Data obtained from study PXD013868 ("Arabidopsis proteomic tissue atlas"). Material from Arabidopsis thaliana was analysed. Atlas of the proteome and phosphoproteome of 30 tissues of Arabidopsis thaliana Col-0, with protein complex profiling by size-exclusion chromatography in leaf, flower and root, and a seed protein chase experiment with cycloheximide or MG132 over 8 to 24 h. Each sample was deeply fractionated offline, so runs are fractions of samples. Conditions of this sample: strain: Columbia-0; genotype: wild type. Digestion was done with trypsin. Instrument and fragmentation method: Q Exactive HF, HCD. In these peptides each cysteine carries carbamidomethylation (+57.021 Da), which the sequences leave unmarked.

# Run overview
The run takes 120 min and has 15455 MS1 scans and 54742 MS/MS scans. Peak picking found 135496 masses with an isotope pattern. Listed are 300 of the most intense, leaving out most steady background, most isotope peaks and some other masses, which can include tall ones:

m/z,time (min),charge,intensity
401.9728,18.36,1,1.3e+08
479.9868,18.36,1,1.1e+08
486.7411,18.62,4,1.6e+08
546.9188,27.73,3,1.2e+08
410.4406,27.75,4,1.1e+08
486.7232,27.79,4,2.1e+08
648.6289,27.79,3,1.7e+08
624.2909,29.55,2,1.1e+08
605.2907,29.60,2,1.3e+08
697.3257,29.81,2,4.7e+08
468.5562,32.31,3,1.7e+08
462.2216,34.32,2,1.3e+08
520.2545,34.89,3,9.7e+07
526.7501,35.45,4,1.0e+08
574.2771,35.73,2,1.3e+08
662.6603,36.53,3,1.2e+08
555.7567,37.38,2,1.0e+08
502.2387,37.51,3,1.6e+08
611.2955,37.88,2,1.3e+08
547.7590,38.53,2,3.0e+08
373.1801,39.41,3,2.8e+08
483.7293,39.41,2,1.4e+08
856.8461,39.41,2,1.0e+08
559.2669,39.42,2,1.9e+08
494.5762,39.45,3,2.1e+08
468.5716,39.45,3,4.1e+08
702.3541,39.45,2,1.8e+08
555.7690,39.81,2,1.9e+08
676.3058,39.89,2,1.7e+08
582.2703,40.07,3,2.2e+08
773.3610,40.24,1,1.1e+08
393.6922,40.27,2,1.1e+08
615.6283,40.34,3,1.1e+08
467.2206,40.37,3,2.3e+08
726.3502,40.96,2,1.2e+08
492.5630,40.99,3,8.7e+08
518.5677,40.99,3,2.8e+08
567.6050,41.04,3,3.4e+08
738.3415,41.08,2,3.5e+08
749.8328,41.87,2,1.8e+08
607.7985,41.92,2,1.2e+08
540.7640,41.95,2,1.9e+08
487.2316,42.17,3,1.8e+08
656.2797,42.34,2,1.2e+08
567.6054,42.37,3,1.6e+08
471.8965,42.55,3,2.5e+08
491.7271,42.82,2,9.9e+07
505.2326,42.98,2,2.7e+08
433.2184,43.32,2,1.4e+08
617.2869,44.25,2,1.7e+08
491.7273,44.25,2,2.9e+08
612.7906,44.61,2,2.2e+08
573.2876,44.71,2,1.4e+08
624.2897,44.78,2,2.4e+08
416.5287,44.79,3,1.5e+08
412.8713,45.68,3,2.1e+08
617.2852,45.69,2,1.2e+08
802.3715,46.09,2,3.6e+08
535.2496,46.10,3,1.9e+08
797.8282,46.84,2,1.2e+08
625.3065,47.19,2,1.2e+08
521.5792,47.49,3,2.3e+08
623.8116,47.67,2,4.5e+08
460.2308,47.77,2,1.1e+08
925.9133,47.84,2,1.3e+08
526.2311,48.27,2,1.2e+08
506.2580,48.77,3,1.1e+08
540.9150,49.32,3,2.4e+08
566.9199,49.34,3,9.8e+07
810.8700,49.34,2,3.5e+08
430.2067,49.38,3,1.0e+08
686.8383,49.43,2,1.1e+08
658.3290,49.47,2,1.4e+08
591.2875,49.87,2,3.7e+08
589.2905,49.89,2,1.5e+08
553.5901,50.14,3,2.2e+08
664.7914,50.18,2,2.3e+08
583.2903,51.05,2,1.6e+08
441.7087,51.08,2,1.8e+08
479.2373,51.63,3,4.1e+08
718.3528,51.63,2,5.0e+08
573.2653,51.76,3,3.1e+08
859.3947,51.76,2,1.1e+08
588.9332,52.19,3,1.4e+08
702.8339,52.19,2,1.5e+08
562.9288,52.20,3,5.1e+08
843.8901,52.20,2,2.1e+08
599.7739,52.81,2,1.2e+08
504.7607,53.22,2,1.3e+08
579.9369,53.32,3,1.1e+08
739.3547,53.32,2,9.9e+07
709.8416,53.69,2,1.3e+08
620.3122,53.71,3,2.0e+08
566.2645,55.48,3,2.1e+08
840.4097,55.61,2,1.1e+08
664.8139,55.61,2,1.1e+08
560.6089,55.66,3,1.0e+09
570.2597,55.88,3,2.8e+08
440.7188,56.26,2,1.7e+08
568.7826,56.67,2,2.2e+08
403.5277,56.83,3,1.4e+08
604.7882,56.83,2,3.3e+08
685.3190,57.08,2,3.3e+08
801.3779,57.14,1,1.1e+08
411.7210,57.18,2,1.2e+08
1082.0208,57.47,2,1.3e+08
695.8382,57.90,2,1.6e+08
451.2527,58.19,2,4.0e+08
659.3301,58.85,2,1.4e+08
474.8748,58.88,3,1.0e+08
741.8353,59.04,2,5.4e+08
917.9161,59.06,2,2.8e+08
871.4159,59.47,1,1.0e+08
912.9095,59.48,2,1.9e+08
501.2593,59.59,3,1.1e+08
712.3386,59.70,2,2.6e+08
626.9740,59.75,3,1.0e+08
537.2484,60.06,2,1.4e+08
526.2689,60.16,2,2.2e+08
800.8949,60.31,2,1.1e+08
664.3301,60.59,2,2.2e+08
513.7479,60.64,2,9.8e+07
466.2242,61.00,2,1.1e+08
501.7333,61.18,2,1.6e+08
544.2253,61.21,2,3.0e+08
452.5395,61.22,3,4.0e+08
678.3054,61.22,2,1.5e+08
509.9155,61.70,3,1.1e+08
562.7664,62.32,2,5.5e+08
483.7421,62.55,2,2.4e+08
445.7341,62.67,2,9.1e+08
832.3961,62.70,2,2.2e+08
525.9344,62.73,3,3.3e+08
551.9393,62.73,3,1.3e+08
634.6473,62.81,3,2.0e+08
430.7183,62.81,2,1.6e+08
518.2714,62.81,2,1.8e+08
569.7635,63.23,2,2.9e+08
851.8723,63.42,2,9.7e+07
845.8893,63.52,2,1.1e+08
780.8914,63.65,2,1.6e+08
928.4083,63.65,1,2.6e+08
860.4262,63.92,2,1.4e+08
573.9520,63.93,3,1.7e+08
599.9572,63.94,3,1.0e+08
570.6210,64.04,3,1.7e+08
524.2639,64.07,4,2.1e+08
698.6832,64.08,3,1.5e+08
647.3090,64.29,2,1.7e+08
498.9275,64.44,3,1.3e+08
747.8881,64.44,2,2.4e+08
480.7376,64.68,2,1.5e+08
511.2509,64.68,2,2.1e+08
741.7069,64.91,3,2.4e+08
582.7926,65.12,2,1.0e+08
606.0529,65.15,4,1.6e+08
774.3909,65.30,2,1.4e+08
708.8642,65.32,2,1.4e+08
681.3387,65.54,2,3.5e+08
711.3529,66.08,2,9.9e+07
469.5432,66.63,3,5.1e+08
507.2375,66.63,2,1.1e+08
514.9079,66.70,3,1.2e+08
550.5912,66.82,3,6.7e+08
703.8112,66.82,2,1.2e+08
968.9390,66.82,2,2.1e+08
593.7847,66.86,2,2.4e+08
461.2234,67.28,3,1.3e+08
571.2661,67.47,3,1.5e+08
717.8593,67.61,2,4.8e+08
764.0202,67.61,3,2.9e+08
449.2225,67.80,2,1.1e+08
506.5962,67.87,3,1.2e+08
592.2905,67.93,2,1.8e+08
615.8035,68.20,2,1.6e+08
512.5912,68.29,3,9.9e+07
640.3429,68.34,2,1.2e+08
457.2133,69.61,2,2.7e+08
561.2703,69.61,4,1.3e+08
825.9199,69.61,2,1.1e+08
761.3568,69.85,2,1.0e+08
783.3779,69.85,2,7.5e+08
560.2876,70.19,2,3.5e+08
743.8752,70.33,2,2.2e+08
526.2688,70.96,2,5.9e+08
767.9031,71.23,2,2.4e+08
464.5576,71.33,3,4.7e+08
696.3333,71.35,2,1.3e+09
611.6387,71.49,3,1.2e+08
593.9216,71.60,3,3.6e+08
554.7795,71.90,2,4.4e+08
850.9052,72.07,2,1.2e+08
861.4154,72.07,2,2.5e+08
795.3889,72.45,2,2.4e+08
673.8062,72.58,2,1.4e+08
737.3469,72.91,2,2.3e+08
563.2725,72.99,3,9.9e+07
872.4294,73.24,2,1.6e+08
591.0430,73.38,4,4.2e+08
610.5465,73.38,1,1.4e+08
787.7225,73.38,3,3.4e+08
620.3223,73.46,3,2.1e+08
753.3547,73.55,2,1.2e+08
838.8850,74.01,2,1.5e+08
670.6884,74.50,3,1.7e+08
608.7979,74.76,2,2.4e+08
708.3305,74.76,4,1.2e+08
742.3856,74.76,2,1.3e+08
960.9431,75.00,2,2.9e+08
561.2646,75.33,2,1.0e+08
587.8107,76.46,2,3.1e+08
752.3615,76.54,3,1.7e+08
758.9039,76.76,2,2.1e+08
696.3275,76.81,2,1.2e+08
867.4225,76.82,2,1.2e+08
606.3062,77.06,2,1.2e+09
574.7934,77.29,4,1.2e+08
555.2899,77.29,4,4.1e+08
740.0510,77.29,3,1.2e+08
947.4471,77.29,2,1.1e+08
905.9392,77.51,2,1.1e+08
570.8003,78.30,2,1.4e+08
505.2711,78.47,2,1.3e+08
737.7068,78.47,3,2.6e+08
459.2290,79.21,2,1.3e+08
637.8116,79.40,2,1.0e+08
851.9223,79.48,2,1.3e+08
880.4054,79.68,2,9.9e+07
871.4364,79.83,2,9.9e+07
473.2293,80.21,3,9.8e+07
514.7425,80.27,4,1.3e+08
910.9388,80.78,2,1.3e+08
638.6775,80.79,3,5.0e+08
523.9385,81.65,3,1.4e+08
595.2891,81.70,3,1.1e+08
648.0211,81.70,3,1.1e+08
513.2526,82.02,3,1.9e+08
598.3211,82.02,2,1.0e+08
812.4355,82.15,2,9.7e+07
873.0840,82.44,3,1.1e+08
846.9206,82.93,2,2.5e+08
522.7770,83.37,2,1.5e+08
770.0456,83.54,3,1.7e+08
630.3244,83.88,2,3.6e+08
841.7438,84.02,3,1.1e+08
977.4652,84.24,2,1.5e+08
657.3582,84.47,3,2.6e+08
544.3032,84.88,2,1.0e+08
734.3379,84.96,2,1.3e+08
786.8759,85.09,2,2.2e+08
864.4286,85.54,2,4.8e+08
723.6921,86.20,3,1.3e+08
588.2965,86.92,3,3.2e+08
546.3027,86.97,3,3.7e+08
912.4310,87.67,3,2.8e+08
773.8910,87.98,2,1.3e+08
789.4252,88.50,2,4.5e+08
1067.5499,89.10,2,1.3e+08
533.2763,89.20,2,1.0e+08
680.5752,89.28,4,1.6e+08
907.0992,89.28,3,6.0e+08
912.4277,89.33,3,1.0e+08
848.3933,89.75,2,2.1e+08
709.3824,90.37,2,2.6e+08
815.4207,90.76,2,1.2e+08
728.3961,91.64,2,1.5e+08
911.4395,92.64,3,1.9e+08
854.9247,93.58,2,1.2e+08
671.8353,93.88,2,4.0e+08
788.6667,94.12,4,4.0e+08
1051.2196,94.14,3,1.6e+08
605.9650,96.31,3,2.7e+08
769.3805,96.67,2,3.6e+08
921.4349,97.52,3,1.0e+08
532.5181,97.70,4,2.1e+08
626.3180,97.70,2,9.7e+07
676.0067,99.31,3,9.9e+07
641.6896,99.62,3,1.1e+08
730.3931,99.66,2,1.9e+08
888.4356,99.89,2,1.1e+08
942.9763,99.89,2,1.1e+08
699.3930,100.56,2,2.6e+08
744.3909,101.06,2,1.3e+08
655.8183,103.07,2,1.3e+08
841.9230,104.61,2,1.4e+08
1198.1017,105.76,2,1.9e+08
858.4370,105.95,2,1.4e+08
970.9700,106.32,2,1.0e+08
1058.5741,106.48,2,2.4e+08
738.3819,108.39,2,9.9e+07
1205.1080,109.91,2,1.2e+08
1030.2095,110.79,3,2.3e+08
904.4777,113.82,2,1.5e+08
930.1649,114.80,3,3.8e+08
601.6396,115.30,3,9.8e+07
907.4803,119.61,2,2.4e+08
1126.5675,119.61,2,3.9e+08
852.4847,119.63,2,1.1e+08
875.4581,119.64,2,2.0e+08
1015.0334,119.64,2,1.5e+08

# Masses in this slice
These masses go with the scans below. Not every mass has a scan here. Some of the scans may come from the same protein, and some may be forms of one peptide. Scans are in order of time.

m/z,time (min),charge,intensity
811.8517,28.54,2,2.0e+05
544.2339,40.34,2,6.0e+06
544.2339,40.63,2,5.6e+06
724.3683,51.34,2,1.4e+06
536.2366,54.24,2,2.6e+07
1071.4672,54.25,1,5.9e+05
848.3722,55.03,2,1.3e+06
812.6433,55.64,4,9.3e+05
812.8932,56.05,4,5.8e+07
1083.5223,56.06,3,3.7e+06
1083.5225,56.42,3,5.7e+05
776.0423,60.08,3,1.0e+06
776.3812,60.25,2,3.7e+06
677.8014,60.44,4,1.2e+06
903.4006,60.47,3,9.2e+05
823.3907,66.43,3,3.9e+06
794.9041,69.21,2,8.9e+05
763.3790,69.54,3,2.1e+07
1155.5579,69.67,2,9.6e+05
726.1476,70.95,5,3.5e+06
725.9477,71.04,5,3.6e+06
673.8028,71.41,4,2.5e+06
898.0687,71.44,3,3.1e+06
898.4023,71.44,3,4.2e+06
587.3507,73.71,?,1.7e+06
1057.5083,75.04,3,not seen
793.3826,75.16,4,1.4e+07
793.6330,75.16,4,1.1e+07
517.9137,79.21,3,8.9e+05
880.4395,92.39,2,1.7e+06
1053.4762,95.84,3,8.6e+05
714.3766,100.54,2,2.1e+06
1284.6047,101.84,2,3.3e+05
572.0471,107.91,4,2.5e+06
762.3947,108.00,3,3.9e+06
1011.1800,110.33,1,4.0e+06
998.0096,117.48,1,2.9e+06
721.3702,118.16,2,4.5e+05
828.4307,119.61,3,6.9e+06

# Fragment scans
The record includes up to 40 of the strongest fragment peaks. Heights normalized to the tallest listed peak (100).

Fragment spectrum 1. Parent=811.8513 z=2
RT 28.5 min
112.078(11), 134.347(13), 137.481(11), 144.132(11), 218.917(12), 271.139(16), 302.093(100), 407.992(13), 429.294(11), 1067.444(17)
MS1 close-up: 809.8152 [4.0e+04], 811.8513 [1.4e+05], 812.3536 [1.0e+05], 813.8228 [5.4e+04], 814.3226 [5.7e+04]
Proposed peptide: VGNANTQMEDTDEAK
Chance of being right: 45%
From: Chromatin structure-remodeling complex protein SYD (SYD, F4IHS2), if the peptide is right
Explained peaks:
271.139: b3

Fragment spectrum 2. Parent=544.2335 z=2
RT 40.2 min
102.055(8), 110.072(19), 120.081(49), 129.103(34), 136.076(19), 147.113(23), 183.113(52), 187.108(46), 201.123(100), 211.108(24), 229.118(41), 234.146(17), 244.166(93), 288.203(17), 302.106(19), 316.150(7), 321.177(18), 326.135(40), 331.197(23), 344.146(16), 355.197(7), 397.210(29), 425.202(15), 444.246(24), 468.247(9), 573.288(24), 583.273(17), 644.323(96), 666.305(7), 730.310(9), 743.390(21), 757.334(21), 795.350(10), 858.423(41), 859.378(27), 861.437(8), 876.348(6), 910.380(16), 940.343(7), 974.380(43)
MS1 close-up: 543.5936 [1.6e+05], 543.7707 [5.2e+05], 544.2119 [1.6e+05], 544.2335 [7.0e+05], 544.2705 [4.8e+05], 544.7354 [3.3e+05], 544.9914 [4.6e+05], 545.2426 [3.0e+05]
Proposed peptide: LDEM[+15.9949]DFSSK
Chance of being right: 99%
From: Chromatin structure-remodeling complex protein SYD (SYD, F4IHS2)
Explained peaks:
102.055: immonium E
120.081: immonium F
129.103: y1-H2O
147.113: y1
201.123: a2
211.108: b2-H2O
229.118: b2
234.146: y2
321.177: y3
468.247: y4
583.273: y5
730.310: y6
795.350: y7-CH4SO
910.380: y8-CH4SO
974.380: y8
Likely interfering peptide: EVDVAEAEPK (2+), giving y2 244.166, b3 344.146, y4 444.246, y5 573.288, y6 644.323, y8 858.423

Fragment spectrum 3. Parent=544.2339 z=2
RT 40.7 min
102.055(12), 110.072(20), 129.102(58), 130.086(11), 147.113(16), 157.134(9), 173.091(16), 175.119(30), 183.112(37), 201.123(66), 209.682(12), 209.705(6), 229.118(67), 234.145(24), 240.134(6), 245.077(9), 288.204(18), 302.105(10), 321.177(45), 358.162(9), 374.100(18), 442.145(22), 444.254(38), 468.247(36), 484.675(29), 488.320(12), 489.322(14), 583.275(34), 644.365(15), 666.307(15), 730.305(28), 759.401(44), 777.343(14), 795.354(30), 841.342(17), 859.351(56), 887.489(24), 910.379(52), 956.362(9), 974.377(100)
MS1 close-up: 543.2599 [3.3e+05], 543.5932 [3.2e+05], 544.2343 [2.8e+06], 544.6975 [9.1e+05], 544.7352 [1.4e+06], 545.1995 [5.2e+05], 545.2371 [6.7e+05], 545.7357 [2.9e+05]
Same precursor as scan 2. The peaks in common include that scan's b2, y1, y2, y3, y4, y5, y6 and y8.
Proposed peptide: LDEM[+15.9949]DFSSK
Chance of being right: 99%
From: Chromatin structure-remodeling complex protein SYD (SYD, F4IHS2)
Explained peaks:
102.055: immonium E
129.102: y1-H2O
130.086: y1-NH3
147.113: y1
201.123: a2
229.118: b2
234.145: y2
245.077: DE internal
321.177: y3
358.162: b3
468.247: y4
583.275: y5
666.307: y6-CH4SO
730.305: y6
795.354: y7-CH4SO
841.342: y7-H2O
859.351: y7
910.379: y8-CH4SO
956.362: y8-H2O
974.377: y8

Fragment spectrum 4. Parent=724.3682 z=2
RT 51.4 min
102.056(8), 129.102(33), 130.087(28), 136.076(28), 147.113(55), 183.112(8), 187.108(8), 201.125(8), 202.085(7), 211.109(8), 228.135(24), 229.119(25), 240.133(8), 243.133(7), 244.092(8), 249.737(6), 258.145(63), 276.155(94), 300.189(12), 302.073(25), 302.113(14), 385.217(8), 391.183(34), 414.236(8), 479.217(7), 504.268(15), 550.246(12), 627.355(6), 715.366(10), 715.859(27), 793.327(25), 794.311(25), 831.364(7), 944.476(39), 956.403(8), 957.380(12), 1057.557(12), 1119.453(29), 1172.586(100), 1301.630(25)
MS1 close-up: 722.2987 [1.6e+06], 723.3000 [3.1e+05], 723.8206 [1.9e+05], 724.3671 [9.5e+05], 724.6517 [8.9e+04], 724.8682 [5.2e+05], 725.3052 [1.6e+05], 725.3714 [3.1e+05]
Proposed peptide: RVEELTSELDEK
Chance of being right: 99%
From: Sporulation-specific protein (At1g22060, F4HZS8)
Explained peaks:
102.056: immonium E
129.102: y1-H2O
130.087: y1-NH3
147.113: y1
201.125: VE-CO internal
211.109: VE-H2O internal
229.119: VE internal
243.133: EL internal
258.145: y2-H2O
276.155: y2
385.217: b3
391.183: y3
504.268: y4
627.355: b5
715.366: p-H2O++
715.859: p-NH3++
944.476: b8
1057.557: b9
1172.586: b10
1301.630: b11

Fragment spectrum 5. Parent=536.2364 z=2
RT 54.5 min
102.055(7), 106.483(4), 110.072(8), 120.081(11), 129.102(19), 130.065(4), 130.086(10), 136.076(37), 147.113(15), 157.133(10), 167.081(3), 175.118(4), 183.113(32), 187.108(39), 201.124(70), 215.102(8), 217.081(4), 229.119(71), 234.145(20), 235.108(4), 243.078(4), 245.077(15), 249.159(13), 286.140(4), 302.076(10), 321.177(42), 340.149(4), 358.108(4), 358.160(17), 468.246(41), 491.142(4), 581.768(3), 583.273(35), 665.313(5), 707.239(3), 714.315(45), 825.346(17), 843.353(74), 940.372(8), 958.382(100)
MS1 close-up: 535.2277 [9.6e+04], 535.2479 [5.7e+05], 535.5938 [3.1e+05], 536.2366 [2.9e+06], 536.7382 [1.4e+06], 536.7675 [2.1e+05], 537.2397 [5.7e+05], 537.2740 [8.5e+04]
Against scan 2, this peptide measures about 15.99 Da lighter. Shared peaks include scan 2's b2, y1, y2, y3, y4 and y5. Moved by the same mass: that scan's y6 to 714.315, y8 to 958.382.
Proposed peptide: LDEMDFSSK
Chance of being right: 99%
From: Chromatin structure-remodeling complex protein SYD (SYD, F4IHS2)
Explained peaks:
102.055: immonium E
120.081: immonium F
129.102: y1-H2O
130.086: y1-NH3
147.113: y1
201.124: a2
217.081: DE-CO internal
229.119: b2
234.145: y2
235.108: FS internal
245.077: DE internal
321.177: y3
340.149: b3-H2O
358.160: b3
468.246: y4
491.142: DEMD internal
583.273: y5
714.315: y6
825.346: y7-H2O
843.353: y7
940.372: y8-H2O
958.382: y8

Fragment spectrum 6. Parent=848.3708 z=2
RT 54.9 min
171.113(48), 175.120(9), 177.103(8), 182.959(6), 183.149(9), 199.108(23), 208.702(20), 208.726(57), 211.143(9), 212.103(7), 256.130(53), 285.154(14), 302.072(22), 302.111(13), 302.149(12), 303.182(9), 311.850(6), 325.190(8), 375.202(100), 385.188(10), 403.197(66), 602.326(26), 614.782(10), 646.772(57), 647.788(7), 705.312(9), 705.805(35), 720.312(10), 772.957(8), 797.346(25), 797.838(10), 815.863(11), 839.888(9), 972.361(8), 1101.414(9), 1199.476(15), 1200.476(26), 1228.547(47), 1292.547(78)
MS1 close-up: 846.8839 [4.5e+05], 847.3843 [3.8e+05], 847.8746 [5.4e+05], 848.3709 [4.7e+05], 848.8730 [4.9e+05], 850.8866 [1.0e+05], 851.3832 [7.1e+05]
Proposed peptide: TPGFPSDM[+15.9949]EDGGEIAR as its M+1 isotope
Chance of being right: 90%
From: Protein kinase domain-containing protein (At1g16270, A0A5S9UQU0)
Explained peaks:
171.113: a2
175.120: y1
199.108: b2
256.130: b3
302.149: PGF internal
375.202: a4
385.188: b4-H2O
403.197: b4
602.326: y6
646.772: y12++
720.312: y13++
797.346: y15++
1228.547: y12-CH4SO
1292.547: y12

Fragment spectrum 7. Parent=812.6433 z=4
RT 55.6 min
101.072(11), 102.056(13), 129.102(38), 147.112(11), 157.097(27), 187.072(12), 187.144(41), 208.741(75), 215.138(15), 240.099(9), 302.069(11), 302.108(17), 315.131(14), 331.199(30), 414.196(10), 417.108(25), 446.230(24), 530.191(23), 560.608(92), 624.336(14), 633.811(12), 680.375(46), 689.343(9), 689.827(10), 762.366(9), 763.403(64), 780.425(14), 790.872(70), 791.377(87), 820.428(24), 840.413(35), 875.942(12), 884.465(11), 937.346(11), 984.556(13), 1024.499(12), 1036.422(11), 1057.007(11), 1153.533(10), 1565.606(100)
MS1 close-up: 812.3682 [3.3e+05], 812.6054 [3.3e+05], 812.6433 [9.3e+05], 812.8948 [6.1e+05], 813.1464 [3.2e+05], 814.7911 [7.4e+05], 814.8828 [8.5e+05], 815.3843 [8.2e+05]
Proposed peptide: TLQSHIPGDDADTEQNPEESVSVQGVNRPK
Chance of being right: 90%
From: Chromatin structure-remodeling complex protein SYD (SYD, F4IHS2)
Explained peaks:
101.072: immonium Q
102.056: immonium E
129.102: y1-H2O
147.112: y1
187.144: a2
215.138: b2
680.375: b6
763.403: y14++
820.428: y15++
875.942: y16-NH3++
884.465: y16++
984.556: y9
1057.007: y19++

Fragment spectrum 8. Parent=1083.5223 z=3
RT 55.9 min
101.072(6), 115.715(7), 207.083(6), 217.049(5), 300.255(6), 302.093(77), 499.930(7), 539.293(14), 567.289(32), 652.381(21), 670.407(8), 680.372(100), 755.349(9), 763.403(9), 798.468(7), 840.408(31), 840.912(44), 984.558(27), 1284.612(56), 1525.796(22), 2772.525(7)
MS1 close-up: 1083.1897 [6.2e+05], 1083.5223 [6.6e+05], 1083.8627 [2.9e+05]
Proposed peptide: TLQSHIPGDDADTEQNPEESVSVQGVNRPK as its M+1 isotope
Chance of being right: 60%
From: Chromatin structure-remodeling complex protein SYD (SYD, F4IHS2), if the peptide is right
Explained peaks:
101.072: immonium Q
539.293: a5
567.289: b5
652.381: a6
670.407: y6
680.372: b6
763.403: y14++
798.468: y7
984.558: y9
1525.796: y14

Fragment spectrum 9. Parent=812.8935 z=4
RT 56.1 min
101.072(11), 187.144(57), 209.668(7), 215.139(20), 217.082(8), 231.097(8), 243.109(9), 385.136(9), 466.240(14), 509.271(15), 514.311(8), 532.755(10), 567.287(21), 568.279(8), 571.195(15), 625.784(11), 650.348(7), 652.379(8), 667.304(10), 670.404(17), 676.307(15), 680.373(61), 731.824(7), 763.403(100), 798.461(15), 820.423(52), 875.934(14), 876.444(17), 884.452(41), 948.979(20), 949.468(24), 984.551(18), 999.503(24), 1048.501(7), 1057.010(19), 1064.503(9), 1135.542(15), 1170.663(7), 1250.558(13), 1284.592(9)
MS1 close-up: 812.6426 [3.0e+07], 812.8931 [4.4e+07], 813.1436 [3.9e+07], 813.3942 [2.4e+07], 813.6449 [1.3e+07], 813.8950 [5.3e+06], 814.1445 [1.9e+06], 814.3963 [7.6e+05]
Proposed peptide: TLQSHIPGDDADTEQNPEESVSVQGVNRPK as its M+1 isotope
Chance of being right: 90%
From: Chromatin structure-remodeling complex protein SYD (SYD, F4IHS2)
Explained peaks:
101.072: immonium Q
187.144: a2
215.139: b2
217.082: DT internal
231.097: TE internal
243.109: QN internal
385.136: PGDD internal
466.240: b9-H2O++
509.271: y14+++
514.311: y4
532.755: b10++
567.287: b5
568.279: b11++
625.784: b12++
650.348: y12++
652.379: a6
667.304: b13-H2O++
670.404: y6
676.307: b13++
680.373: b6
731.824: b14-H2O++
763.403: y14++
798.461: y7
820.423: y15++
875.934: y16-NH3++
884.452: y16++
948.979: y17++
949.468: b9
984.551: y9
999.503: y18++
1048.501: y19-NH3++
1057.010: y19++
1064.503: b10
1135.542: b11
1170.663: y11
1250.558: b12
1284.592: y24++

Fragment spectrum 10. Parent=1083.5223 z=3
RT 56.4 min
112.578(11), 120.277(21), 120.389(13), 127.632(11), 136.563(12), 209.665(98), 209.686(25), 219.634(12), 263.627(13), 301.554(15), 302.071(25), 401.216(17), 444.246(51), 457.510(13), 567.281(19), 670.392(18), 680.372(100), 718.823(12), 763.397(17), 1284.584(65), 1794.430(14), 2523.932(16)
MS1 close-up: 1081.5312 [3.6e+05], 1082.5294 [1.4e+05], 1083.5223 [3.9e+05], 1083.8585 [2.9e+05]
Proposed peptide: TLQSHIPGDDADTEQNPEESVSVQGVNRPK as its M+1 isotope
Chance of being right: 60%
From: Chromatin structure-remodeling complex protein SYD (SYD, F4IHS2), if the peptide is right
Explained peaks:
567.281: b5
670.392: y6
680.372: b6
763.397: y14++
1284.584: y24++

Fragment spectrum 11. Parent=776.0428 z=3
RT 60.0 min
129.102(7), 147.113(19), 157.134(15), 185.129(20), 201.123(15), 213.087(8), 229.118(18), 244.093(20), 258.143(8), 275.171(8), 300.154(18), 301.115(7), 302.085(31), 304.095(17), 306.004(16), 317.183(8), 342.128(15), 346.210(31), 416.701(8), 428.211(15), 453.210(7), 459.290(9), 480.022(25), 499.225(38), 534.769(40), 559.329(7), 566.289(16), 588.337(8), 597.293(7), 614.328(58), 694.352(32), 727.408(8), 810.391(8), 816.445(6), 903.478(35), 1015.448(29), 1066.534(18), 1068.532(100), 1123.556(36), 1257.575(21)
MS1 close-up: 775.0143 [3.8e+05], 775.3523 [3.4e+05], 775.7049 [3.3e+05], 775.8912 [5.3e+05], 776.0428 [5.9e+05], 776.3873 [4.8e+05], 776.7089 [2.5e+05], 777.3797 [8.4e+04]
Proposed peptide: HSVEIQSSM[+15.9949]LEPDELPNAGQK as its M+1 isotope
Chance of being right: 90%
From: Chromatin structure-remodeling complex protein SYD (SYD, F4IHS2)
Explained peaks:
129.102: y1-H2O
147.113: y1
201.123: VE-CO internal
213.087: PD internal
229.118: VE internal
258.143: y2-NH3
275.171: y2
342.128: EPD internal
453.210: b4
499.225: b9-H2O++
534.769: y10++
566.289: b5
597.293: y6-NH3
614.328: y6
694.352: b6
727.408: y7
1015.448: b9
1068.532: y10
1257.575: b11

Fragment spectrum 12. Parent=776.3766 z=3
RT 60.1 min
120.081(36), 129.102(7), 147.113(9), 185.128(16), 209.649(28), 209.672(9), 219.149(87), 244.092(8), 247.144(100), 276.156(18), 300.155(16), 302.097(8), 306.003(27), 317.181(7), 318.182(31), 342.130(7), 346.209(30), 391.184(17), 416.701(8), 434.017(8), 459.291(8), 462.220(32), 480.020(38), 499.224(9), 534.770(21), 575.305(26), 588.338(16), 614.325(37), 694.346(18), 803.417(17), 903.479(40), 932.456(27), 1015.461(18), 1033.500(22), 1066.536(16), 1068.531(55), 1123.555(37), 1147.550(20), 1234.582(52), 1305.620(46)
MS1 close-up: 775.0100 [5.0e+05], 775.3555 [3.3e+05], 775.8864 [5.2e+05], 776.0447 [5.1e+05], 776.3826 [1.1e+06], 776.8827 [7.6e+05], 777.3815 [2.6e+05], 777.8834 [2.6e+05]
Proposed peptide: HSVEIQSSM[+15.9949]LEPDELPNAGQK as its M+2 isotope
Chance of being right: 85%
From: Chromatin structure-remodeling complex protein SYD (SYD, F4IHS2)
Explained peaks:
129.102: y1-H2O
147.113: y1
499.224: b9-H2O++
534.770: y10++
614.325: y6
694.346: b6
1068.531: y10

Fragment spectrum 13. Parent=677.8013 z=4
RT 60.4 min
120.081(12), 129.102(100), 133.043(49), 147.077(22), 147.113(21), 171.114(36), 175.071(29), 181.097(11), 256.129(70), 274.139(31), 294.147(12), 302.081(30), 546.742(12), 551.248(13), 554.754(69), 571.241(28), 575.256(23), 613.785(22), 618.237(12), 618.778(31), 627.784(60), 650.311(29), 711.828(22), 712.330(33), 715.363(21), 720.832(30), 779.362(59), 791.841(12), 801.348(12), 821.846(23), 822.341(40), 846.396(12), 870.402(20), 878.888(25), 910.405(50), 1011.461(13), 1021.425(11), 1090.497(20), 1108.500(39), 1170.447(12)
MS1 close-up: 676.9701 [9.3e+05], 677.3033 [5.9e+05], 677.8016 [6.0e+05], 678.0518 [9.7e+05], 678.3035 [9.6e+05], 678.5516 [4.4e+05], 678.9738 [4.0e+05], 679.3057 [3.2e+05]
Proposed peptide: DSKGDDLHGESLVSCPTMEVM[+15.9949]EQK
Chance of being right: 90%
From: Chromatin structure-remodeling complex protein SYD (SYD, F4IHS2)
Explained peaks:
129.102: y1-H2O
133.043: immonium C(cam)
147.113: y1
175.071: a2
551.248: y4
554.754: y9++
571.241: b11++
618.237: b6
618.778: b12-H2O++
627.784: b12++
650.311: y5
711.828: b14-H2O++
712.330: b14-H2O++ 13C
715.363: y6-CH4SO
720.832: b14++
779.362: y6
791.841: b15-H2O++
846.396: y7-CH4SO
910.405: y7
1021.425: b19-NH3++
1090.497: y9-H2O
1108.500: y9

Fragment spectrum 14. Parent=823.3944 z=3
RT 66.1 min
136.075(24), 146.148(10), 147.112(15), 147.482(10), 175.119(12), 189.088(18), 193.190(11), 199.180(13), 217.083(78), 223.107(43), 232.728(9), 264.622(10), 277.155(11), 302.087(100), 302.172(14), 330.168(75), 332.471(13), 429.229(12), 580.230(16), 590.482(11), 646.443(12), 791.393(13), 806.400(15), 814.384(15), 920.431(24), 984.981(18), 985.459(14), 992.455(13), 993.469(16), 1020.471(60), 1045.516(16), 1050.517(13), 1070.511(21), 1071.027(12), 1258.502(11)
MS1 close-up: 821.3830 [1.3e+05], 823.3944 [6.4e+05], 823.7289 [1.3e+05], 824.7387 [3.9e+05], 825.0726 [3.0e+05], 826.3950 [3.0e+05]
Proposed peptide: SEIVAEGTDFSSSLPKTEEENAK
Chance of being right: 90%
From: Chromatin structure-remodeling complex protein SYD (SYD, F4IHS2)
Explained peaks:
147.112: y1
189.088: a2
217.083: b2
302.172: a3
330.168: b3
429.229: b4
920.431: y17++
1020.471: y19++
1045.516: y9

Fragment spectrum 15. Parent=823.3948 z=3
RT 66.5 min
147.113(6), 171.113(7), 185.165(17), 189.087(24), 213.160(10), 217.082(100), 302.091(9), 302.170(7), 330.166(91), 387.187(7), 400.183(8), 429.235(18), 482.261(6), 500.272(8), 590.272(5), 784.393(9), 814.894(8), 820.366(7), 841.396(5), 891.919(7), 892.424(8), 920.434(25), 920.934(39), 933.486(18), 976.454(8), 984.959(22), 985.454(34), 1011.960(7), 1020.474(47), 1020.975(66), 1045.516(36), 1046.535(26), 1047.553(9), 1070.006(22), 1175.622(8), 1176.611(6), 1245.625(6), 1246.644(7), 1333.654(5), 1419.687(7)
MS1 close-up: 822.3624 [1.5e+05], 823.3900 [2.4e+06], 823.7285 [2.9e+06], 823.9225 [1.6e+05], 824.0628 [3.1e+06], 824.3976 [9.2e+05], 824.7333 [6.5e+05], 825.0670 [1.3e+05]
Same precursor as scan 14 and at about the same time. Shared peaks include that scan's b2, b3, b4, y1, y9, y17++ and y19++.
Proposed peptide: SEIVAEGTDFSSSLPKTEEENAK
Chance of being right: 99%
From: Chromatin structure-remodeling complex protein SYD (SYD, F4IHS2)
Explained peaks:
147.113: y1
171.113: VA internal
185.165: IV-CO internal
189.087: a2
213.160: IV internal
217.082: b2
302.170: a3
330.166: b3
429.235: b4
482.261: b5-H2O
500.272: b5
590.272: y5
820.366: y7
841.396: y15++
891.919: y16++
892.424: y16++ 13C
920.434: y17++
920.934: y17++ 13C
984.959: y18++
985.454: y18++ 13C
1011.960: y19-NH3++
1020.474: y19++
1020.975: y19++ 13C
1045.516: y9
1070.006: y20++
1245.625: y11
1419.687: y13

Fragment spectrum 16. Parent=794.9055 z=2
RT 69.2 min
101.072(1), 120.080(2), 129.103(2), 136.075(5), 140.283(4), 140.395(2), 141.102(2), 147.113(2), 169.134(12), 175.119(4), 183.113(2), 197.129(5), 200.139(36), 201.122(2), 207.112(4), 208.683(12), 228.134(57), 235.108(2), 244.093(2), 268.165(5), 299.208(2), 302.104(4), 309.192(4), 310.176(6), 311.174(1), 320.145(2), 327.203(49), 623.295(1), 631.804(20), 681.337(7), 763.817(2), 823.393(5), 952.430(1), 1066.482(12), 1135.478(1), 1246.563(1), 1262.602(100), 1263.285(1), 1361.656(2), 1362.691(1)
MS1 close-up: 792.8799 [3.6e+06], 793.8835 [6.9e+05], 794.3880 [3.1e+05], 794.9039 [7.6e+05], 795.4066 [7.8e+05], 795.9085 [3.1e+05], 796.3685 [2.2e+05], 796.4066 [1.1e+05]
Proposed peptide: NLVPVNENEEYLR
Chance of being right: 99%
From: T1N15.20 (Q9LP66)
Explained peaks:
136.075: immonium Y
169.134: VP-CO internal
175.119: y1
197.129: VP internal
200.139: a2
228.134: b2
244.093: NE internal
299.208: a3
309.192: b3-H2O
310.176: b3-NH3
327.203: b3
623.295: y10-NH3++
631.804: y10++
681.337: y11++
823.393: y6
952.430: y7
1066.482: y8
1262.602: y10

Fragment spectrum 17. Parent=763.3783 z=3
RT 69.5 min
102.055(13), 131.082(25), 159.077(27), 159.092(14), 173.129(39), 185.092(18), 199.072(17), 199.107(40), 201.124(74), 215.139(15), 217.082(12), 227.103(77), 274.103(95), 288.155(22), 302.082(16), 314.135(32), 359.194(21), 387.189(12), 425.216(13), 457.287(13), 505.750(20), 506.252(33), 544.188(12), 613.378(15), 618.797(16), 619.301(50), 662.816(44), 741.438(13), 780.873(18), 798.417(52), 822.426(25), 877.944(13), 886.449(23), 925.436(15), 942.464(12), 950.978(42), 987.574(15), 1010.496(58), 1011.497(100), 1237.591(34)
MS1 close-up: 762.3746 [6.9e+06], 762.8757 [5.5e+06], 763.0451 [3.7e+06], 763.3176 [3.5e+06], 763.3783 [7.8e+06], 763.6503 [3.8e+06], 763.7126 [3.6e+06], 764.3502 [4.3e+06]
Proposed peptide: SADIEQDPEESVFVQGVGRPK as its M+1 isotope
Chance of being right: 90%
From: Chromatin structure-remodeling complex protein SYD (SYD, F4IHS2)
Explained peaks:
102.055: immonium E
131.082: a2
159.077: b2
274.103: b3
359.194: a4
387.189: b4
457.287: y4
613.378: y6
741.438: y7
822.426: y15++
877.944: y16-NH3++
886.449: y16++
942.464: y17-NH3++
950.978: y17++
987.574: y9

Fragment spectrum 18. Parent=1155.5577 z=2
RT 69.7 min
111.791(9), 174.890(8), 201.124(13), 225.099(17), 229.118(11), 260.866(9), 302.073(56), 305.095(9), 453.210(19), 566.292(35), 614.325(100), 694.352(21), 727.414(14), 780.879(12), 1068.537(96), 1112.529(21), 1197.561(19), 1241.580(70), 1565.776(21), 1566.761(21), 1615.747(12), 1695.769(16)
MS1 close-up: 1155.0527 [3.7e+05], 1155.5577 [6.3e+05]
Proposed peptide: HSVEIQSSMLEPDELPNAGQK as its M+1 isotope
Chance of being right: 90%
From: Chromatin structure-remodeling complex protein SYD (SYD, F4IHS2)
Explained peaks:
201.124: VE-CO internal
225.099: b2
229.118: VE internal
453.210: b4
566.292: b5
614.325: y6
694.352: b6
727.414: y7
1068.537: y10
1112.529: b10
1197.561: y11
1241.580: b11
1615.747: y15
1695.769: b15

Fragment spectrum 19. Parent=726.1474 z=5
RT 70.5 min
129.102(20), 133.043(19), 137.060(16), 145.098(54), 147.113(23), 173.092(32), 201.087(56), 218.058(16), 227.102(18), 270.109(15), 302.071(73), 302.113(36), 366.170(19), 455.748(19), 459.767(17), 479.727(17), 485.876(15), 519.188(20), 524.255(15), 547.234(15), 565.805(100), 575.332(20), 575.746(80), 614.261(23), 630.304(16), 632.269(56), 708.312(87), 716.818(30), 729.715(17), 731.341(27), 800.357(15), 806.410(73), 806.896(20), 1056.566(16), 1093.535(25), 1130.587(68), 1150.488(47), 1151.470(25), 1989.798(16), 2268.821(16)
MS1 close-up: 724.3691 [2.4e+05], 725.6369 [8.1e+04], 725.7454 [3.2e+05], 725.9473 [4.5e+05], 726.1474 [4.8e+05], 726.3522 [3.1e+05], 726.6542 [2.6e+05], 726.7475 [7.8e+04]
Proposed peptide: TAGCELVSTGCSSEPQVHLPPSAEPDGDIHVHLK as its M+2 isotope
Chance of being right: 60%
From: Chromatin structure-remodeling complex protein SYD (SYD, F4IHS2), if the peptide is right
Explained peaks:
129.102: y1-H2O
133.043: immonium C(cam)
145.098: a2
147.113: y1
173.092: b2
270.109: PDG internal
459.767: y8++
519.188: b5
565.805: y10++
575.332: PQVHL internal
614.261: b6-H2O
632.269: b6
731.341: b7
800.357: b8-H2O
806.410: y15++
1130.587: y10

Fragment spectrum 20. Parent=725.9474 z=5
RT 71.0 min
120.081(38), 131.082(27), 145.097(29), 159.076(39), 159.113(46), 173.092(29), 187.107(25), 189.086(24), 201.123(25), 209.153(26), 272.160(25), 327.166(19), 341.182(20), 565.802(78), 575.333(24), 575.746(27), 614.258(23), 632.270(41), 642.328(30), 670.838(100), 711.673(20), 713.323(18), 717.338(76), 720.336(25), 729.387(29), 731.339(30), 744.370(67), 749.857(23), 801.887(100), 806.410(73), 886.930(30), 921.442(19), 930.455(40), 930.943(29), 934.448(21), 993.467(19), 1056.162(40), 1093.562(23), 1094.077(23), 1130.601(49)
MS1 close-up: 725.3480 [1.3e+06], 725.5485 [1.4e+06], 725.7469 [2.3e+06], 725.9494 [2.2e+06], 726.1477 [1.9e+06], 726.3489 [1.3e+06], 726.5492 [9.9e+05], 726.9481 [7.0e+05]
Proposed peptide: TAGCELVSTGCSSEPQVHLPPSAEPDGDIHVHLK as its M+1 isotope
Chance of being right: 60%
From: Chromatin structure-remodeling complex protein SYD (SYD, F4IHS2), if the peptide is right
Explained peaks:
145.097: a2
173.092: b2
565.802: y10++
575.333: PQVHL internal
614.258: b6-H2O
632.270: b6
713.323: b7-H2O
729.387: y20+++
731.339: b7
806.410: y15++
1093.562: y20++
1130.601: y10

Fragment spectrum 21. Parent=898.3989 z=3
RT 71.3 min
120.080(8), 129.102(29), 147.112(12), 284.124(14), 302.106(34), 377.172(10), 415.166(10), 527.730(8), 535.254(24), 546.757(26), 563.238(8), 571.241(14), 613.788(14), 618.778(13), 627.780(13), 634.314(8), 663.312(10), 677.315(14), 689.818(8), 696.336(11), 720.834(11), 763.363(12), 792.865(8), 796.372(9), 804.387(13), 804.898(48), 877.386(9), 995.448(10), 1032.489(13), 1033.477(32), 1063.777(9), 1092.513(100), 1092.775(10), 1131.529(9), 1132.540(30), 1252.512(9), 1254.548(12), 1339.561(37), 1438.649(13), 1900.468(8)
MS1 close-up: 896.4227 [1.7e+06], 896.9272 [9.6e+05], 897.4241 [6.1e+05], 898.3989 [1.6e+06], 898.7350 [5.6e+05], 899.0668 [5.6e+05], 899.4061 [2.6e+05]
Proposed peptide: DSKGDDLHGESLVSCPTMEVMEQK as its M+1 isotope
Chance of being right: 90%
From: Chromatin structure-remodeling complex protein SYD (SYD, F4IHS2)
Explained peaks:
129.102: y1-H2O
147.112: y1
527.730: b10++
535.254: y4
546.757: y9++
571.241: b11++
618.778: b12-H2O++
627.780: b12++
634.314: y5
677.315: b13++
720.834: b14++
763.363: y6
877.386: y7-NH3
995.448: y8
1092.513: y9
1252.512: y10
1254.548: b12
1339.561: y11
1438.649: y12

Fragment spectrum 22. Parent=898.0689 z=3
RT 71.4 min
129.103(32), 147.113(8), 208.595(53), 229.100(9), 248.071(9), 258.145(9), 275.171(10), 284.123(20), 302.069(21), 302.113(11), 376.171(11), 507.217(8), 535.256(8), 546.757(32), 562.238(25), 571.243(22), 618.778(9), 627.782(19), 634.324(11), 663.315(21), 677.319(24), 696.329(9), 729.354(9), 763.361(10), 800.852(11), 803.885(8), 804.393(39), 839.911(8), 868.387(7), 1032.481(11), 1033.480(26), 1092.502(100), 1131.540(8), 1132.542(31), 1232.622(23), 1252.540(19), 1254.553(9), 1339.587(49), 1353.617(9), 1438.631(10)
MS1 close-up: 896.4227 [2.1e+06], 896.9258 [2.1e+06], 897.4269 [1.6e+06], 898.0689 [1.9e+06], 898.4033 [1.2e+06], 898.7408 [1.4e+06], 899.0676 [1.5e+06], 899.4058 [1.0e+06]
Compared with scan 13, this peptide measures about 15.99 Da lighter. Shared peaks include scan 13's b11++, b12++ and y1. Shifted by that mass, divided by the ion's charge: scan 13's y4 to 535.256, y5 to 634.324, y6 to 763.361, y9 to 1092.502, y9++ to 546.757.
Proposed peptide: DSKGDDLHGESLVSCPTMEVMEQK
Chance of being right: 90%
From: Chromatin structure-remodeling complex protein SYD (SYD, F4IHS2)
Explained peaks:
129.103: y1-H2O
147.113: y1
248.071: SC internal
258.145: y2-NH3
275.171: y2
535.256: y4
546.757: y9++
562.238: b11-H2O++
571.243: b11++
618.778: b12-H2O++
627.782: b12++
634.324: y5
677.319: b13++
763.361: y6
800.852: b15++
868.387: b8
1092.502: y9
1252.540: y10
1254.553: b12
1339.587: y11
1353.617: b13
1438.631: y12

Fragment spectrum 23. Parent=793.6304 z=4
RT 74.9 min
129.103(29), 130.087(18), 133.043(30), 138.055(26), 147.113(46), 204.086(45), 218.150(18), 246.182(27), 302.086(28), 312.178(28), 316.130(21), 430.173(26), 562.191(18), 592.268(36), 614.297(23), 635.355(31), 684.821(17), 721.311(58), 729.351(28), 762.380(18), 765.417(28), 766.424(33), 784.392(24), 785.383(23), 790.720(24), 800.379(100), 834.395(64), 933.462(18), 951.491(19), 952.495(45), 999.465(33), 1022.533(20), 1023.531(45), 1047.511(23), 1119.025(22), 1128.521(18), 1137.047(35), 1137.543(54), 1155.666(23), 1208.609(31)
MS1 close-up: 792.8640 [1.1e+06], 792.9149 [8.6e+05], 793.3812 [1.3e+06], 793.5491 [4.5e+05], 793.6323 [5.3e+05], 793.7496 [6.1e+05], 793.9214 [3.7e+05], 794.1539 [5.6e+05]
Proposed peptide: AADKDLDAPPGFDSGSHVQTLNVLENSSER as its M+2 isotope
Chance of being right: 90%
From: Chromatin structure-remodeling complex protein SYD (SYD, F4IHS2)
Explained peaks:
592.268: y5
721.311: y6
729.351: b7
790.720: y22+++
800.379: b8
834.395: y7
933.462: y8
1047.511: y9
1119.025: b22++
1128.521: y21-NH3++
1137.047: y21++
1137.543: y21++ 13C

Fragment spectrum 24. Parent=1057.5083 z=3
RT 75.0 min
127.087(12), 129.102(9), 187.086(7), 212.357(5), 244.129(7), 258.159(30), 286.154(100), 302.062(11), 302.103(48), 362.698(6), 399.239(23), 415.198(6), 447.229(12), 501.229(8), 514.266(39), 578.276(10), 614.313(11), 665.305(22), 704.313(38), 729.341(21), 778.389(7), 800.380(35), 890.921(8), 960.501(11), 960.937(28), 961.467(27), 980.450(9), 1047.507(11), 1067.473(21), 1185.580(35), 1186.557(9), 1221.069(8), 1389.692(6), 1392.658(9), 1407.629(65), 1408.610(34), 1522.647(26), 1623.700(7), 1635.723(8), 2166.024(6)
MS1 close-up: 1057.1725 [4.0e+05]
Proposed peptide: AADKDLDAPPGFDSGSHVQTLNVLENSSER as its M+1 isotope
Chance of being right: 60%
From: Chromatin structure-remodeling complex protein SYD (SYD, F4IHS2), if the peptide is right
Explained peaks:
286.154: y2-H2O
501.229: b5
614.313: b6
729.341: b7
800.380: b8
890.921: b18++
1047.507: y9
1185.580: y22++
1389.692: y12
1392.658: y26++

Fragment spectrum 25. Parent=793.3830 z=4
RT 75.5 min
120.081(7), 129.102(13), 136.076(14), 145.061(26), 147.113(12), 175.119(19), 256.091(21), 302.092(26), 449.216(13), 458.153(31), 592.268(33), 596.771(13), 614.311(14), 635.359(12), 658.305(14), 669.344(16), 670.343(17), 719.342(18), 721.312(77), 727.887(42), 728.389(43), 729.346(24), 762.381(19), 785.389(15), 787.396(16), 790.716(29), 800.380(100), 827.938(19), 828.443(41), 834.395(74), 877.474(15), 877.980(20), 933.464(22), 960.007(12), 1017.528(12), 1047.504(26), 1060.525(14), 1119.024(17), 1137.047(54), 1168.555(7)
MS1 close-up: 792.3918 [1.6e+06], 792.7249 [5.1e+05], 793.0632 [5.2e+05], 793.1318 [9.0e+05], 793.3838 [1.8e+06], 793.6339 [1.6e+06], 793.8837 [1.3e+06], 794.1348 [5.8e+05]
Proposed peptide: AADKDLDAPPGFDSGSHVQTLNVLENSSER as its M+1 isotope
Chance of being right: 90%
From: Chromatin structure-remodeling complex protein SYD (SYD, F4IHS2)
Explained peaks:
120.081: immonium F
145.061: SG internal
175.119: y1
449.216: b9++
592.268: y5
614.311: b6
721.312: y6
729.346: b7
790.716: y22+++
800.380: b8
834.395: y7
933.464: y8
1047.504: y9
1119.024: b22++
1137.047: y21++
1168.555: b23++

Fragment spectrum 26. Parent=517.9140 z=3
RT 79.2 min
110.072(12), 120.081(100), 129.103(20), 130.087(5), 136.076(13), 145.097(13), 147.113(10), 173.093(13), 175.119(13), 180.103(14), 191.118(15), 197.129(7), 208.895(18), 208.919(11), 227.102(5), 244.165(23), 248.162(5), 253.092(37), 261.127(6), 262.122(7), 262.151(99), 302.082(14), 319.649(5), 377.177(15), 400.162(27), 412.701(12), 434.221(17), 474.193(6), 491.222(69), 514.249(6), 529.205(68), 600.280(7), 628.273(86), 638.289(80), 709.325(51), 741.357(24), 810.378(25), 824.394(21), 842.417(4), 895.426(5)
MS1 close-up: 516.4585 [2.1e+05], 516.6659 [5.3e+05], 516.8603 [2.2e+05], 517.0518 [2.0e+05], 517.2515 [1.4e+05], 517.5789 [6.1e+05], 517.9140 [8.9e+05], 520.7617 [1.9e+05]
Proposed peptide: DHFEVLTAFNDSR as its M+1 isotope
Chance of being right: 99%
From: Sporulation-specific protein (At1g22060, F4HZS8)
Explained peaks:
110.072: immonium H
120.081: immonium F
145.097: TA-CO internal
173.093: TA internal
175.119: y1
253.092: b2
262.151: y2
319.649: y5++
377.177: y3
400.162: b3
412.701: b7-H2O++
474.193: y4-NH3
491.222: y4
529.205: b4
600.280: a5
628.273: b5
638.289: y5
709.325: y6
741.357: b6
810.378: y7
824.394: b7-H2O
895.426: b8-H2O

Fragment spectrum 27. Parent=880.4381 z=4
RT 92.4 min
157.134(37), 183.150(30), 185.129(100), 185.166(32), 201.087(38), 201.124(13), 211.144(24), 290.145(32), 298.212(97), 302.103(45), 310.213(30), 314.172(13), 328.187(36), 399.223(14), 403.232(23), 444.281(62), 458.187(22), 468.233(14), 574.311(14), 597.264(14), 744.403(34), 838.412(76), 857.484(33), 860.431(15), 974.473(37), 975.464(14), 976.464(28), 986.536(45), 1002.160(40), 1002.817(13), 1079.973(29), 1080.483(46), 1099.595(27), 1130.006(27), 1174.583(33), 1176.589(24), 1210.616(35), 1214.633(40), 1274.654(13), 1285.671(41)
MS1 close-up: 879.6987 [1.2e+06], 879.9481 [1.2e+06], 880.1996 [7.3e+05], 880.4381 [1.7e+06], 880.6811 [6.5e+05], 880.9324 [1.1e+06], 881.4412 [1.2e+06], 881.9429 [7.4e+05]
Proposed peptide: GHSSIDLQPLVLVTSNENAM[+15.9949]SLDDKDYDPISK as its M+1 isotope
Chance of being right: 40%
Alternative assignments: GHSSIDLQPLVLVTSN[+0.9840]ENAM[+15.9949]SLDDKDYDPISK [10%]; GHSSIDLQPLVLVTSNEN[+0.9840]AM[+15.9949]SLDDKDYDPISK [10%]
From: Chromatin structure-remodeling complex protein SYD (SYD, F4IHS2), if the peptide is right
Explained peaks (best match):
444.281: y4
468.233: b9++
574.311: b11++
597.264: b6
838.412: b8
974.473: y26+++
1079.973: y19++
1080.483: y19++ 13C

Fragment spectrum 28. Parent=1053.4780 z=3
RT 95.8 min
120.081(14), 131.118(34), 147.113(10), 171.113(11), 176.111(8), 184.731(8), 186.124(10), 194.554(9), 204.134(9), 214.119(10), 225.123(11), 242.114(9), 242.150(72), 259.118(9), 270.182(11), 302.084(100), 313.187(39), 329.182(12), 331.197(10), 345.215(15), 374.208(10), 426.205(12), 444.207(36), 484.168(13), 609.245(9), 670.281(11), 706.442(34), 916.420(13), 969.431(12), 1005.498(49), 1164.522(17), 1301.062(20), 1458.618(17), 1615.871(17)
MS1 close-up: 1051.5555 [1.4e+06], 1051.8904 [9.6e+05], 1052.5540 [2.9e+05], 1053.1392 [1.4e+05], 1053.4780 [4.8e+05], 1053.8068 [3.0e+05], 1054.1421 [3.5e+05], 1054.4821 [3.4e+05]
Proposed peptide: IQSDICINEFAEQLSCCSNSHLEFQK as its M+1 isotope
Chance of being right: 90%
From: Sporulation-specific protein (At1g22060, F4HZS8)
Explained peaks:
120.081: immonium F
147.113: y1
225.123: b2-NH3
242.150: b2
329.182: b3
426.205: b4-H2O
444.207: b4
969.431: y16++
1164.522: y19++
1301.062: y21++
1458.618: y24++

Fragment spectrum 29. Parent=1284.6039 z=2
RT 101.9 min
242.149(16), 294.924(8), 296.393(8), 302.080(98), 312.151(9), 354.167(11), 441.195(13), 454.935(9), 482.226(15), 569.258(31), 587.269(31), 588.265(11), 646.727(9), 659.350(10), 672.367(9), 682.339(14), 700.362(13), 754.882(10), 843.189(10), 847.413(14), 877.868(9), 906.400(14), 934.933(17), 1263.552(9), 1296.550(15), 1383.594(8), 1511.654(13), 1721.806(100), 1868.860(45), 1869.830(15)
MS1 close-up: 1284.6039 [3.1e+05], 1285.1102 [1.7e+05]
Proposed peptide: EELQSIFPLSQENFSCGNALER
Chance of being right: 90%
From: Sporulation-specific protein (At1g22060, F4HZS8)
Explained peaks:
242.149: LQ internal
354.167: b3-H2O
482.226: b4-H2O
569.258: b5-H2O
587.269: b5
659.350: y6
682.339: b6-H2O
700.362: b6
847.413: b7
906.400: y8
934.933: y16++
1296.550: y11
1511.654: y13
1721.806: y15
1868.860: y16

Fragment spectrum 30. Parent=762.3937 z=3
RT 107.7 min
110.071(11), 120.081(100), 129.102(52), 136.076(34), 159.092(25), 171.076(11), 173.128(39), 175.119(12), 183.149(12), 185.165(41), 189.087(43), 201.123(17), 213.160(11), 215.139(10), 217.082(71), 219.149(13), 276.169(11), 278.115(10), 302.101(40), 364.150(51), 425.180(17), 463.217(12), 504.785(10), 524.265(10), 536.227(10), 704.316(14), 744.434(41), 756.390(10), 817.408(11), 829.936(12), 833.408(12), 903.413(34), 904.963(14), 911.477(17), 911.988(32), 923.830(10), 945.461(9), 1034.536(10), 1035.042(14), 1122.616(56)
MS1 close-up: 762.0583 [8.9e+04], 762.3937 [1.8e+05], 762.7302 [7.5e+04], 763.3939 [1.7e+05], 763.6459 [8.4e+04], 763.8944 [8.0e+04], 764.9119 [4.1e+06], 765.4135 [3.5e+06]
Proposed peptide: SEFVYNFFKPIATDVEHLK as its M+1 isotope
Chance of being right: 90%
From: Chromatin structure-remodeling complex protein SYD (SYD, F4IHS2)
Explained peaks:
110.071: immonium H
120.081: immonium F
129.102: y1-H2O
136.076: immonium Y
189.087: a2
217.082: b2
276.169: FK internal
278.115: YN internal
364.150: b3
425.180: YNF internal
463.217: b4
756.390: p-NH3+++
829.936: y14++
911.477: y15++
1034.536: y17++
1035.042: y17++ 13C
1122.616: y10

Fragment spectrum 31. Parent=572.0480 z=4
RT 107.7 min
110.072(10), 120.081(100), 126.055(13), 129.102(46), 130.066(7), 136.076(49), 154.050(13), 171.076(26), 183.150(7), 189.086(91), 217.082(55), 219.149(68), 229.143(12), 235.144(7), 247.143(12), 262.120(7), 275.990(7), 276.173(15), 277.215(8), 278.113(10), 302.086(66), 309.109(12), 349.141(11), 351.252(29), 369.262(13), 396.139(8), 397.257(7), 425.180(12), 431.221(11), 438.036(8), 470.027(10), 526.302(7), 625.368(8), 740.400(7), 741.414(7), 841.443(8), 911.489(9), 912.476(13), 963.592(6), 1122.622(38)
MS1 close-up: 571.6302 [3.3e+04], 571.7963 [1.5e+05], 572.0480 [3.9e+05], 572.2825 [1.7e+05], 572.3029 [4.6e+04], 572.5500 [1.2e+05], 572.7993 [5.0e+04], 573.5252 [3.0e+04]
Proposed peptide: SEFVYNFFKPIATDVEHLK as its M+1 isotope
Chance of being right: 99%
From: Chromatin structure-remodeling complex protein SYD (SYD, F4IHS2)
Explained peaks:
110.072: immonium H
120.081: immonium F
129.102: y1-H2O
136.076: immonium Y
189.086: a2
217.082: b2
219.149: FV-CO internal
247.143: FV internal
262.120: NF internal
276.173: FK internal
278.113: YN internal
397.257: y3
425.180: YNF internal
526.302: y4
625.368: y5
740.400: y6
841.443: y7
911.489: y15++
912.476: y8
1122.622: y10

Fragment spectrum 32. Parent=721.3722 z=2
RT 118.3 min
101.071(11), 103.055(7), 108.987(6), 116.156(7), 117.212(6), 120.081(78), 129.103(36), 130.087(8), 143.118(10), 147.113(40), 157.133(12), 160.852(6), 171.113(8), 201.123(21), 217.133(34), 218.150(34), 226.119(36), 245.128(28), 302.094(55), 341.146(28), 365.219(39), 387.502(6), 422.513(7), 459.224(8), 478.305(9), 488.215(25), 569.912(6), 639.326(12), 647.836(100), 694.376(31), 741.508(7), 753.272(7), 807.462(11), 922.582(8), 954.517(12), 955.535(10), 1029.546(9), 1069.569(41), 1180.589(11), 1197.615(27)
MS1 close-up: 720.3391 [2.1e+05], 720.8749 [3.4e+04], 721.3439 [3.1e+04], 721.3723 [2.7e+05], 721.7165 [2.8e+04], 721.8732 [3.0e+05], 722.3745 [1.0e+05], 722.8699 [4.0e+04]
Proposed peptide: FPQDFLSEIFAK
Chance of being right: 99%
From: Protein kinase domain-containing protein (At1g16270, A0A5S9UQU0)
Explained peaks:
101.071: immonium Q
120.081: immonium F
129.103: y1-H2O
130.087: y1-NH3
147.113: y1
201.123: y2-NH3
217.133: a2
218.150: y2
226.119: PQ internal
245.128: b2
341.146: PQD internal
365.219: y3
478.305: y4
488.215: b4
639.326: y11-NH3++
647.836: y11++
694.376: y6
807.462: y7
1069.569: y9
1180.589: y10-NH3
1197.615: y10

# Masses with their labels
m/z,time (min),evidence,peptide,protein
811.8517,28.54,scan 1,VGNANTQMEDTDEAK (only a guess),"SYD, if the peptide is right"
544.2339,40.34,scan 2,LDEM[+15.9949]DFSSK,SYD
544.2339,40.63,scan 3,LDEM[+15.9949]DFSSK,SYD
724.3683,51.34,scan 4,RVEELTSELDEK,Sporulation-specific protein (F4HZS8)
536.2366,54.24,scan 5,LDEMDFSSK,SYD
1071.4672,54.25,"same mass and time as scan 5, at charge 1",LDEMDFSSK,SYD
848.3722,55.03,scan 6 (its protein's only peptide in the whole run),TPGFPSDM[+15.9949]EDGGEIAR as its M+1 isotope,Protein kinase domain-containing protein (A0A5S9UQU0) (rests on one peptide)
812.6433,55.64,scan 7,TLQSHIPGDDADTEQNPEESVSVQGVNRPK,SYD
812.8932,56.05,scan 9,TLQSHIPGDDADTEQNPEESVSVQGVNRPK as its M+1 isotope,SYD
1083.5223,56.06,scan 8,TLQSHIPGDDADTEQNPEESVSVQGVNRPK as its M+1 isotope (uncertain),"SYD, if the peptide is right"
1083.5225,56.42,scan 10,TLQSHIPGDDADTEQNPEESVSVQGVNRPK as its M+1 isotope (uncertain),"SYD, if the peptide is right"
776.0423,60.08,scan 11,HSVEIQSSM[+15.9949]LEPDELPNAGQK as its M+1 isotope,SYD
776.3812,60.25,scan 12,HSVEIQSSM[+15.9949]LEPDELPNAGQK as its M+2 isotope,SYD
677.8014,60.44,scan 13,DSKGDDLHGESLVSCPTMEVM[+15.9949]EQK,SYD
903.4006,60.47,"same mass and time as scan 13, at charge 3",DSKGDDLHGESLVSCPTMEVM[+15.9949]EQK,SYD
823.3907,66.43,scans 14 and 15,SEIVAEGTDFSSSLPKTEEENAK,SYD
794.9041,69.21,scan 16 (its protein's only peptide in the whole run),NLVPVNENEEYLR,T1N15.20 (Q9LP66) (rests on one peptide)
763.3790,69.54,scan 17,SADIEQDPEESVFVQGVGRPK as its M+1 isotope,SYD
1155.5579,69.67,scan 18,HSVEIQSSMLEPDELPNAGQK as its M+1 isotope,SYD
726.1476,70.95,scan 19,TAGCELVSTGCSSEPQVHLPPSAEPDGDIHVHLK as its M+2 isotope (uncertain),"SYD, if the peptide is right"
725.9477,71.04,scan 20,TAGCELVSTGCSSEPQVHLPPSAEPDGDIHVHLK as its M+1 isotope (uncertain),"SYD, if the peptide is right"
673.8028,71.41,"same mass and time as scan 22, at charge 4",DSKGDDLHGESLVSCPTMEVMEQK,SYD
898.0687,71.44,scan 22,DSKGDDLHGESLVSCPTMEVMEQK,SYD
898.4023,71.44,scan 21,DSKGDDLHGESLVSCPTMEVMEQK as its M+1 isotope,SYD
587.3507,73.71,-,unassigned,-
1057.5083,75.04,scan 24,AADKDLDAPPGFDSGSHVQTLNVLENSSER as its M+1 isotope (uncertain),"SYD, if the peptide is right"
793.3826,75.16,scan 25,AADKDLDAPPGFDSGSHVQTLNVLENSSER as its M+1 isotope,SYD
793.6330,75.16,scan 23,AADKDLDAPPGFDSGSHVQTLNVLENSSER as its M+2 isotope,SYD
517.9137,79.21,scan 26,DHFEVLTAFNDSR as its M+1 isotope,Sporulation-specific protein (F4HZS8)
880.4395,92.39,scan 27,GHSSIDLQPLVLVTSNENAM[+15.9949]SLDDKDYDPISK as its M+1 isotope (only a guess),"SYD, if the peptide is right"
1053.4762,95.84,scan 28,IQSDICINEFAEQLSCCSNSHLEFQK as its M+1 isotope,Sporulation-specific protein (F4HZS8)
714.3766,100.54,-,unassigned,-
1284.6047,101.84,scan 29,EELQSIFPLSQENFSCGNALER,Sporulation-specific protein (F4HZS8)
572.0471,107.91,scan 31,SEFVYNFFKPIATDVEHLK as its M+1 isotope,SYD
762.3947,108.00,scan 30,SEFVYNFFKPIATDVEHLK as its M+1 isotope,SYD
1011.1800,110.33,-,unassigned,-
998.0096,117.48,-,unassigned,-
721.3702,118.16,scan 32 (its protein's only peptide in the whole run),FPQDFLSEIFAK,Protein kinase domain-containing protein (A0A5S9UQU0) (rests on one peptide)
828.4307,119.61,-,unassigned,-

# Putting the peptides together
- Scans 2, 3, 5, 7, 9, 11, 12, 13, 14, 15, 17, 18, 21, 22, 23, 25, 30 and 31: 8 peptides of Chromatin structure-remodeling complex protein SYD (SYD, F4IHS2). These scans cover residues 359-367, 536-554, 1621-1650, 2137-2157, 2190-2210, 2355-2384, 2492-2515 and 3012-3034 of its 3574 residues. Scans 1, 8, 10, 19, 20, 24 and 27 may belong here too.
- Scans 4, 26, 28 and 29: 4 peptides of Sporulation-specific protein (At1g22060, F4HZS8). These scans cover residues 1240-1252, 1289-1300, 1365-1390 and 1863-1884 of its 1999 residues.
- Scans 6 and 32: 2 peptides of Protein kinase domain-containing protein (At1g16270, A0A5S9UQU0). These scans cover residues 710-721 and 775-790 of its 1147 residues.